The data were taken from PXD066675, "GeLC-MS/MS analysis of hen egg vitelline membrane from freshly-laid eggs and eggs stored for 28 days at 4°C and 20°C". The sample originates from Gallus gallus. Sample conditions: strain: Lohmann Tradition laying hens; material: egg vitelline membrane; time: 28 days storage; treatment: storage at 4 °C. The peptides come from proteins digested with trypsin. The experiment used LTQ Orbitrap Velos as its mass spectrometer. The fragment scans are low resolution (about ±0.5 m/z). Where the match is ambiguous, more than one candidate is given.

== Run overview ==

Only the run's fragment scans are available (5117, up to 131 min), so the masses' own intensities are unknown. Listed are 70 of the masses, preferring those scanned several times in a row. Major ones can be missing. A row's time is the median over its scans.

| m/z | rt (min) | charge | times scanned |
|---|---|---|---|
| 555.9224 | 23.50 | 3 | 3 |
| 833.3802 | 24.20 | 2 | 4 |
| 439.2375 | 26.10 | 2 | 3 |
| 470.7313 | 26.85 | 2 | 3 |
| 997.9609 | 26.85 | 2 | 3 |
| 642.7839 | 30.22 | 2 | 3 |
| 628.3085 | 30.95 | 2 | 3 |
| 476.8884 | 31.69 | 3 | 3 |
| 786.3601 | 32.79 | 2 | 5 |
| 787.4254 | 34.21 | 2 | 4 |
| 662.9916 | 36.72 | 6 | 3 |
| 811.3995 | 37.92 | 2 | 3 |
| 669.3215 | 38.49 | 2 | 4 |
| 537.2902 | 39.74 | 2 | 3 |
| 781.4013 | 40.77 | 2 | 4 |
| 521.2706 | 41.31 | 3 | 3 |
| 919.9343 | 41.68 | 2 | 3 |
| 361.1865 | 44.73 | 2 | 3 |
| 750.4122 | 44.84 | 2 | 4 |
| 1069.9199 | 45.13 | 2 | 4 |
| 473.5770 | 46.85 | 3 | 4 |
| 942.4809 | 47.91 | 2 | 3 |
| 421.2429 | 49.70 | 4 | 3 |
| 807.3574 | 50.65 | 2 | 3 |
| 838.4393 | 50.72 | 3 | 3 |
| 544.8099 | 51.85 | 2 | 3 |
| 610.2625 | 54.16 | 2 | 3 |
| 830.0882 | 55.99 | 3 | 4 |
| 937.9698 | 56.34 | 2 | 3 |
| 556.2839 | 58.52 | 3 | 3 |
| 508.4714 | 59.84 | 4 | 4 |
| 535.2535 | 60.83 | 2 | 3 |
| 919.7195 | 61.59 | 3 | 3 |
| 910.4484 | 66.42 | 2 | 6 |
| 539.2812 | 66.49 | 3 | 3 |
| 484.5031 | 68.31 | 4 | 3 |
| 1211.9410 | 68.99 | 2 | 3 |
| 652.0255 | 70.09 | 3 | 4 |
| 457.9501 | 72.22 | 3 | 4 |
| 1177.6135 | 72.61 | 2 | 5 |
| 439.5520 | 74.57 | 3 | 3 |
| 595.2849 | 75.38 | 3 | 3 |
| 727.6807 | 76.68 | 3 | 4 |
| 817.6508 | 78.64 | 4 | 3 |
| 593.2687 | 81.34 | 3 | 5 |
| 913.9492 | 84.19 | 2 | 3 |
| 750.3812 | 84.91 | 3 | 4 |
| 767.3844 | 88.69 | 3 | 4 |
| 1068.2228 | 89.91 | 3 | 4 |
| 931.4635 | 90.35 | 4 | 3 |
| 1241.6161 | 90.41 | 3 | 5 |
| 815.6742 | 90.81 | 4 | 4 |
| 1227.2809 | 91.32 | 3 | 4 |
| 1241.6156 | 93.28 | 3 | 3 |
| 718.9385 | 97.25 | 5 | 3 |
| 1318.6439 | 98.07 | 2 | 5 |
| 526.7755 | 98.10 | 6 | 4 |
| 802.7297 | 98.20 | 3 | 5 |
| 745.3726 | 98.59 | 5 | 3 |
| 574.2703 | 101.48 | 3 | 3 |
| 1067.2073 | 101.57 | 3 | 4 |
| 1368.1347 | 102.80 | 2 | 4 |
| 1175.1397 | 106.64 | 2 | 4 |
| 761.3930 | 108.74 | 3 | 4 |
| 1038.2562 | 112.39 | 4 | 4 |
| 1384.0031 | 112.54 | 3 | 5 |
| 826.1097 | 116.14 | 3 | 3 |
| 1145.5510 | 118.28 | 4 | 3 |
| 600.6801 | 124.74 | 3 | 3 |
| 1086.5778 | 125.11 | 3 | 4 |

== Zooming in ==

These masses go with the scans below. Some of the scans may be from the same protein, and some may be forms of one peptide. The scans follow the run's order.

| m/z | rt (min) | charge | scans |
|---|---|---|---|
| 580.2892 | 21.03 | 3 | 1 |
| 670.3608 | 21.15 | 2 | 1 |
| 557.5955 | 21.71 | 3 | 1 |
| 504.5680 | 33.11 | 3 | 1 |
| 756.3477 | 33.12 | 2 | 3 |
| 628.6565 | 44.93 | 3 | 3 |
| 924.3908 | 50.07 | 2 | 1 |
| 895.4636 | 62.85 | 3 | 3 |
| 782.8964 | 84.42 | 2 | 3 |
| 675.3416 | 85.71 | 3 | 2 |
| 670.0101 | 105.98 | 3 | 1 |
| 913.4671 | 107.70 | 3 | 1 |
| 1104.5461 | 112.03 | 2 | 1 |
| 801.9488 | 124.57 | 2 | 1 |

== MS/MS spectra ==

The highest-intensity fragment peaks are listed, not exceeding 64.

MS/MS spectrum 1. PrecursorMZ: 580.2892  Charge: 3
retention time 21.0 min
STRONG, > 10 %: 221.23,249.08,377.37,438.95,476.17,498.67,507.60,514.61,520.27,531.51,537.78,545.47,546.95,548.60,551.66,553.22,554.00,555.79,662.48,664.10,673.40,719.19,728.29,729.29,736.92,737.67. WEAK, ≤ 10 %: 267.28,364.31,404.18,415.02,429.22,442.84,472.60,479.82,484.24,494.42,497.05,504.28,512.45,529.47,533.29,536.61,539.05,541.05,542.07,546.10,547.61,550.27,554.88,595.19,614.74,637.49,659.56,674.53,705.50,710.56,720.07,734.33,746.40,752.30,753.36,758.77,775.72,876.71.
Annotated peaks:
249.08 b2-H2O
719.19 b12²⁺
736.92 y12²⁺
662.48 y5
507.60 y8²⁺
438.95 y7²⁺
637.49 y10²⁺
404.18 y3
533.29 y4
Match: EHQAM(ox)LHTLEETKR (secure, 99%)

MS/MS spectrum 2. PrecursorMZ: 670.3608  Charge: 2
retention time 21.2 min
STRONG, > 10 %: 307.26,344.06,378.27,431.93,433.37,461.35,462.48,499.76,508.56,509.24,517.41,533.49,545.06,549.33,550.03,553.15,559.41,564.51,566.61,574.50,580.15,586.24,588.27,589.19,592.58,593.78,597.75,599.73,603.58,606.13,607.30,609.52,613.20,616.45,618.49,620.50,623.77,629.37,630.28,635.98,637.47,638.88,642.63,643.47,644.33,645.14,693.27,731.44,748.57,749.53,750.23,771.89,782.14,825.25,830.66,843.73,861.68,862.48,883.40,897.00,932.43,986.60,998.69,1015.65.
Annotated peaks:
861.68 y7
748.57 y6
574.50 b5-H2O
620.50 y5
592.58 b5
749.53 y6 isotope
998.69 y8
461.35 b4-H2O
307.26 y2
606.13 y10²⁺
1015.65 b9-H2O
378.27 y3
462.48 b4-H2O isotope
Match: ELVHLKNQAC(cam)K (secure, 99%)

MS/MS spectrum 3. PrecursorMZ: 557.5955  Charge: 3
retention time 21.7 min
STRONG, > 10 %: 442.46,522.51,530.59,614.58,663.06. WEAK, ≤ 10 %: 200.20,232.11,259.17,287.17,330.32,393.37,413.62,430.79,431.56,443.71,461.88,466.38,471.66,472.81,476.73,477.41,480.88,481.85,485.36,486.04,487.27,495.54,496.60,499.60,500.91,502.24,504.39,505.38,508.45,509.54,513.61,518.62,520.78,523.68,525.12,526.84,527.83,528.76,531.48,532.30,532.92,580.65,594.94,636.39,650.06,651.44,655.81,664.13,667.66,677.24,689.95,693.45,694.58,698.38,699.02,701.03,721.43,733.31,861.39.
Annotated peaks:
663.06 y12²⁺
442.46 y12³⁺
614.58 y11²⁺
733.31 y6
861.39 y7
Match: QM(ox)APPGLVQSSC(cam)HSR (secure, 98%)

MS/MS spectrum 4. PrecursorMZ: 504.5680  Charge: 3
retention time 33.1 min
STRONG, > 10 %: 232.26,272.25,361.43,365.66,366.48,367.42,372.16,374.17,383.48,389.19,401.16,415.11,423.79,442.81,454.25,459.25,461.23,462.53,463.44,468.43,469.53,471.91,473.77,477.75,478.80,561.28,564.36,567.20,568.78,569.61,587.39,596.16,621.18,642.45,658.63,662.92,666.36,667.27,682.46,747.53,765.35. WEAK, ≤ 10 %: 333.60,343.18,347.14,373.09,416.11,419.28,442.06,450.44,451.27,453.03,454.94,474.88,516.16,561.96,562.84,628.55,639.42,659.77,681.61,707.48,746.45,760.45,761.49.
Annotated peaks:
621.18 b12²⁺
423.79 y7²⁺
666.36 b7
383.48 b8²⁺
747.53 y6
587.39 y5
272.25 y2
765.35 b8
667.27 b7 isotope
564.36 b11²⁺
567.20 b6
333.60 b7²⁺
Match: HGEDAGVVC(cam)SDIPR (probable, 95%)

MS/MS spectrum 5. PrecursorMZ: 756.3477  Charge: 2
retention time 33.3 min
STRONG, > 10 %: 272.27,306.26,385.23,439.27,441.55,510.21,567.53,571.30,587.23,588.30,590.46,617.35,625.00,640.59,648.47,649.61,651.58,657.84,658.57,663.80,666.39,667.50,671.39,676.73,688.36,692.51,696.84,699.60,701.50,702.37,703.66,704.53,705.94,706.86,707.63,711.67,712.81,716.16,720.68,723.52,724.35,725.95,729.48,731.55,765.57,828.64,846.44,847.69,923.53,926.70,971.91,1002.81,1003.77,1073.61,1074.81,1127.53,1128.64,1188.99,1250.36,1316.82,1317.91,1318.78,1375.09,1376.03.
Same neutral mass as scan 4, in a different charge state and at about the same time. Recurring here: that scan's b7, b8 and y2.
Annotated peaks:
846.44 y7
385.23 y3
1073.61 y10
666.39 b7
1127.53 b11
272.27 y2
1074.81 y10 isotope
306.26 b3-H2O
510.21 b5
439.27 b4
765.57 b8
1128.64 b11 isotope
Match: HGEDAGVVC(cam)SDIPR (secure, 99%)

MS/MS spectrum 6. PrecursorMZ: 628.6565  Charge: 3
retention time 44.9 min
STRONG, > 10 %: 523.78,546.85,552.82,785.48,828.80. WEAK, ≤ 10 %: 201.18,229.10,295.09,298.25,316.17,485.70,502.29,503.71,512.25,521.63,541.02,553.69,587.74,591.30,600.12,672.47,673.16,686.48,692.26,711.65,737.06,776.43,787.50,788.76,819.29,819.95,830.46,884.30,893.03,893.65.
Annotated peaks:
828.80 y15²⁺
546.85 y15-H2O³⁺
552.82 y15³⁺
523.78 y14³⁺
672.47 y12²⁺
229.10 b2
893.03 y16²⁺
502.29 y4
316.17 b3
201.18 a2
686.48 y6
787.50 y7
Match: VESPQGLRDDTALNNVR (secure, 99%)

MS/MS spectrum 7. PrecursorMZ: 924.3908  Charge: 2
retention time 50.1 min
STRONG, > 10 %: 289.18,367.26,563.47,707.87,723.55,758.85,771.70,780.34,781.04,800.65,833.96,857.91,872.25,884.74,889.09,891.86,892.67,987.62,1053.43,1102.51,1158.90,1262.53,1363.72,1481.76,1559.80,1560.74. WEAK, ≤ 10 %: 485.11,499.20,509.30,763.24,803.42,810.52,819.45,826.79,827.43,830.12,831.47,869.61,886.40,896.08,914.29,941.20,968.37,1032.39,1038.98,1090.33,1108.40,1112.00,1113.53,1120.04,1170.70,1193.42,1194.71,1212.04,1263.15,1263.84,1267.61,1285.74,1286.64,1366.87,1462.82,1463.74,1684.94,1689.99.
Annotated peaks:
780.34 y13²⁺
1559.80 y13
1560.74 y13 isotope
1363.72 y11
771.70 y13-H2O²⁺
563.47 y5
1481.76 b12
289.18 b2
1102.51 y9
1262.53 y10
723.55 y6
987.62 y8
367.26 y3
1285.74 b10
1267.61 b10-H2O
1462.82 y12
1108.40 b9-NH3
1286.64 b10 isotope
886.40 y7
Match: C(cam)QPVTC(cam)DTYC(cam)PVGYK (secure, 99%)

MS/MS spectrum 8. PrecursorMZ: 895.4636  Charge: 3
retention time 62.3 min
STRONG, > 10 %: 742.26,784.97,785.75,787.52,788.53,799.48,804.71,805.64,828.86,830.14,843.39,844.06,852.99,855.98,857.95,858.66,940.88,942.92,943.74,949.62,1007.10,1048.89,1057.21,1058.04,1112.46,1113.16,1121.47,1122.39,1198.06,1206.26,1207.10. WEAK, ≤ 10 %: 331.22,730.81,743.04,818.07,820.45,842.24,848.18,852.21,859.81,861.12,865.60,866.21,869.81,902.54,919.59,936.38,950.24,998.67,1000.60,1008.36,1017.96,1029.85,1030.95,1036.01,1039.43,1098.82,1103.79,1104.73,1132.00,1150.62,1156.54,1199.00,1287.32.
Annotated peaks:
942.92 y17²⁺
828.86 y15²⁺
787.52 y7
1057.21 y19²⁺
804.71 y22³⁺ or b22³⁺
1121.47 y20²⁺
857.95 y23³⁺
784.97 y14²⁺
949.62 b17²⁺
788.53 y7 isotope
1206.26 b22²⁺ or y22²⁺
902.54 y8
331.22 b3
1156.54 y10-NH3
Match: IC(cam)GLQTKVESPQGLRDDTALNNVR (probable, 90%)

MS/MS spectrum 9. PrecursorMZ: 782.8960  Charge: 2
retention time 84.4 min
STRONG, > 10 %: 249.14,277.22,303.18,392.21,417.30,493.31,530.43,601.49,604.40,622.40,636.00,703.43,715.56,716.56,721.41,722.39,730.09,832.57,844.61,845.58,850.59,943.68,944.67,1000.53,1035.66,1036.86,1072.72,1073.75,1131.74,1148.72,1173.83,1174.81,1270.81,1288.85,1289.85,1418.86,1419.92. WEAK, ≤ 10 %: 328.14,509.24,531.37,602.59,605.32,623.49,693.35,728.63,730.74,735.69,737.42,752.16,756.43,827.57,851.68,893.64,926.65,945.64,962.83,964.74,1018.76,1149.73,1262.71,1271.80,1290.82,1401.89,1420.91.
Annotated peaks:
943.68 y9
844.61 y8
1288.85 y12
715.56 y7
944.67 y9 isotope
845.58 y8 isotope
1289.85 y12 isotope
1418.86 b13
417.30 y4
622.40 b5
721.41 b6
530.43 y5
604.40 b5-H2O
1072.72 y10
1173.83 y11
601.49 y6
1419.92 b13 isotope
1148.72 b10
716.56 y7 isotope
392.21 b3
850.59 b7
1073.75 y10 isotope
703.43 b6-H2O
1174.81 y11 isotope
1035.66 b9
277.22 b2
636.00 y12-H2O²⁺
493.31 b4
1270.81 y12-H2O
1131.74 b10-NH3
1036.86 b9 isotope
722.39 b6 isotope
832.57 b7-H2O
1149.73 b10 isotope
1262.71 b11
926.65 y9-NH3
827.57 y8-NH3
1401.89 y13
623.49 b5 isotope
605.32 b5-H2O isotope
531.37 y5 isotope
851.68 b7 isotope
693.35 a6
602.59 y6 isotope
Match: YIDTEVENAINGVK (secure, 99%)

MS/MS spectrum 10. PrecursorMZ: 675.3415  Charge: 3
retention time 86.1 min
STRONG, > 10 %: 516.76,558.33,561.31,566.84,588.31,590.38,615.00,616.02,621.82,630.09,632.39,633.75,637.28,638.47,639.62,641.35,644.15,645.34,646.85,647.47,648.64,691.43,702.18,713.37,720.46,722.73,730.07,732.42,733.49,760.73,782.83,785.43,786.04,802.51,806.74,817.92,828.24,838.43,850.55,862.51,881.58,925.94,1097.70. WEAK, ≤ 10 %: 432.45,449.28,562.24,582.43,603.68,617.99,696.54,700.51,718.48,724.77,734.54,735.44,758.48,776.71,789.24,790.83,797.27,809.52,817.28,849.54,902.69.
Annotated peaks:
637.28 y16³⁺
588.31 y15³⁺
733.49 y6
760.73 y13²⁺
561.31 y4
862.51 y7
590.38 y10²⁺
732.42 b6 or b13²⁺
632.39 y5
881.58 y15²⁺
734.54 y6 isotope
696.54 y12²⁺
Match: DFKNQVLGM(ox)LETAEKER (secure, 99%)

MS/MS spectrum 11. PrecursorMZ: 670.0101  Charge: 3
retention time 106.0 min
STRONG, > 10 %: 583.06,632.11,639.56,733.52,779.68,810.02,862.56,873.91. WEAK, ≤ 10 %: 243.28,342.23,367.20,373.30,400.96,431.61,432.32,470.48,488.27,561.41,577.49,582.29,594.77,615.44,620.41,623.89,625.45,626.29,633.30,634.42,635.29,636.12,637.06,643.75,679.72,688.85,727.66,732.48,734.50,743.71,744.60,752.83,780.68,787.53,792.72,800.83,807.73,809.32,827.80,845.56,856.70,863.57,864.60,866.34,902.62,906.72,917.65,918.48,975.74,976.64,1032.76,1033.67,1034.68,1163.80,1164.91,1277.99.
Relative to scan 10, the neutral mass is about 15.99 Da lighter. Shared peaks include scan 10's y4, y6 and y7. Moved by the same mass, divided by the ion's charge: scan 10's y13²⁺ to 752.83, y15²⁺ to 873.91.
Annotated peaks:
632.11 y16³⁺ or y5
733.52 y6
862.56 y7
873.91 y15²⁺
752.83 y13²⁺
561.41 y4
863.57 y7 isotope
734.50 y6 isotope
975.74 y8
845.56 b7
432.32 y3
1163.80 y10
732.48 b6
1164.91 y10 isotope
902.62 b8
976.64 y8 isotope
373.30 b3-H2O
Match: DFKNQVLGMLETAEKER (secure, 99%)

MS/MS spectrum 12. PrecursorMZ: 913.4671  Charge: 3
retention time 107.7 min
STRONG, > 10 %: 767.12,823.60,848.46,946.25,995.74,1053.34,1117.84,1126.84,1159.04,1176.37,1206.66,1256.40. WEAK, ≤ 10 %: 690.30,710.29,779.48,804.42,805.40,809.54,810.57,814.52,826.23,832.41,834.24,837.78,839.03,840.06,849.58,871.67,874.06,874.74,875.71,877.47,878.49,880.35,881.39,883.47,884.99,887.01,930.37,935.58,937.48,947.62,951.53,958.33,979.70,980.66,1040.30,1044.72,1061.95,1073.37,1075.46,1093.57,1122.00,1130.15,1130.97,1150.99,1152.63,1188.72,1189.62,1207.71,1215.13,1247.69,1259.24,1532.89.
Annotated peaks:
767.12 y13²⁺
946.25 y17²⁺
1256.40 y22²⁺
1126.84 y20²⁺
1053.34 y19²⁺
995.74 y18²⁺
823.60 y14²⁺
1176.37 y21²⁺
1206.66 b11
1117.84 y20-H2O²⁺
848.46 b7
1188.72 b11-H2O
874.06 y15²⁺
1532.89 y13
1207.71 b11 isotope
1093.57 b10
809.54 y6
935.58 b8
849.58 b7 isotope
Match: VQC(cam)VFDVSGTLPPEEASLVYFPKR (secure, 99%)

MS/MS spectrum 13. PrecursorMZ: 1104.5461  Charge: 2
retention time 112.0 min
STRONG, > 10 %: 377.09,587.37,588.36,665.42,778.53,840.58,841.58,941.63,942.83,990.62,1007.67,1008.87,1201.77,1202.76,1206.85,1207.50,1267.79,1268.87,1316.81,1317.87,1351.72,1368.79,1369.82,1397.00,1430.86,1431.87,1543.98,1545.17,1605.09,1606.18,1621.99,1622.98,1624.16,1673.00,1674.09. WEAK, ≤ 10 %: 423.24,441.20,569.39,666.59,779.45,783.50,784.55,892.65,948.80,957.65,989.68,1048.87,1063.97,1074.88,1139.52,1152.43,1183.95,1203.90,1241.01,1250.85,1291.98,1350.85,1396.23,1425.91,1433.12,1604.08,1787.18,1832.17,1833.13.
Annotated peaks:
587.37 y5
1201.77 y11
1621.99 b14
1430.86 y13
840.58 y8
941.63 y9
1202.76 y11 isotope
1622.98 b14 isotope
1007.67 b8
1316.81 y12
1431.87 y13 isotope
1543.98 y14
1368.79 b11
1267.79 b10
1545.17 y14 isotope
778.53 b6
588.36 y5 isotope
1317.87 y12 isotope
1008.87 b8 isotope
942.83 y9 isotope
1351.72 b11-NH3
665.42 b5
1369.82 b11 isotope
1268.87 b10 isotope
1673.00 y15
841.58 y8 isotope
1674.09 y15 isotope
990.62 b8-NH3
783.50 y7
948.80 y17-H2O²⁺
892.65 b7
1350.85 b11-H2O
989.68 b8-H2O
1832.17 b16
779.45 b6 isotope
423.24 b3
1425.91 b12
569.39 y5-H2O
1833.13 b16 isotope
957.65 y17²⁺
666.59 b5 isotope
Match: FFQLEINDPYTGPVPLDDK (secure, 99%)

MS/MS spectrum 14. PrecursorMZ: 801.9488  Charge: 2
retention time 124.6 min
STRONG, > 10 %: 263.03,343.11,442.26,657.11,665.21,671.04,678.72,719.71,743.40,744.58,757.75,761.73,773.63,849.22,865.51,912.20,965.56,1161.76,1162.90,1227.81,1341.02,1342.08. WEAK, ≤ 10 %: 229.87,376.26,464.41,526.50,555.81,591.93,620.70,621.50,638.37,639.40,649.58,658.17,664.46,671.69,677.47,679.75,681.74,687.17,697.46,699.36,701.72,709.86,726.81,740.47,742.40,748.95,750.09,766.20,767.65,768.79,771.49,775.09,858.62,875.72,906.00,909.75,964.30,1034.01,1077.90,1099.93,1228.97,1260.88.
Annotated peaks:
1161.76 y10
1162.90 y10 isotope
343.11 b3
442.26 b4
678.72 y12-H2O²⁺
773.63 y7
1260.88 y11
699.36 b6-H2O
Match: NDIVKM(ox)LVGNKIDK (favoured, 80%)

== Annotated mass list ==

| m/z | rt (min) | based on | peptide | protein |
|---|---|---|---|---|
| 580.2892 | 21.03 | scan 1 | EHQAM(ox)LHTLEETKR | CLU |
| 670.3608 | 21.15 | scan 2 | ELVHLKNQAC(cam)K | UMOD |
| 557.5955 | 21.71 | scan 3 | QM(ox)APPGLVQSSC(cam)HSR | Long intergenic non-protein coding RNA 954 (A0A8V0XAA5) |
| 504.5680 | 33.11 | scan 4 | HGEDAGVVC(cam)SDIPR | CD163L |
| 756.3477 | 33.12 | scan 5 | HGEDAGVVC(cam)SDIPR | CD163L |
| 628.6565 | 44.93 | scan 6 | VESPQGLRDDTALNNVR | VMO1 |
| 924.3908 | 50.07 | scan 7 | C(cam)QPVTC(cam)DTYC(cam)PVGYK | Mucin-5AC (A0A8V1A049) |
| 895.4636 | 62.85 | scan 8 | IC(cam)GLQTKVESPQGLRDDTALNNVR | VMO1 |
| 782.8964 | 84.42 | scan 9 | YIDTEVENAINGVK | CLU |
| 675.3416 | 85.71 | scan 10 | DFKNQVLGM(ox)LETAEKER | OLFML3 |
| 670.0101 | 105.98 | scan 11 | DFKNQVLGMLETAEKER | OLFML3 |
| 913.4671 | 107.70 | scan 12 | VQC(cam)VFDVSGTLPPEEASLVYFPKR | OLFML3 |
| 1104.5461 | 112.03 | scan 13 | FFQLEINDPYTGPVPLDDK | Long intergenic non-protein coding RNA 954 (A0A8V0XAA5) |
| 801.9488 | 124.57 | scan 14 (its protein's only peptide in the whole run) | NDIVKM(ox)LVGNKIDK (uncertain) | RAB18, if the peptide is right (rests on one peptide) |

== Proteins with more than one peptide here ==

- Scans 1 and 9: 2 peptides of Clusterin (CLU, A0A8V0Y0J2). These scans cover residues 92-105 and 117-130 of its 503 residues.
- Scans 3 and 13: 2 peptides of Long intergenic non-protein coding RNA 954 (LINC00954, A0A8V0XAA5). These scans cover residues 22-36 and 51-69 of its 911 residues.
- Scans 6 and 8: 2 peptides of Vitelline membrane outer layer protein 1 (VMO1, P41366). These scans cover residues 155-178 of its 183 residues.
- Scans 10, 11 and 12: 2 peptides of Olfactomedin-like protein 3 (OLFML3, Q25C36). These scans cover residues 55-71 and 332-355 of its 392 residues.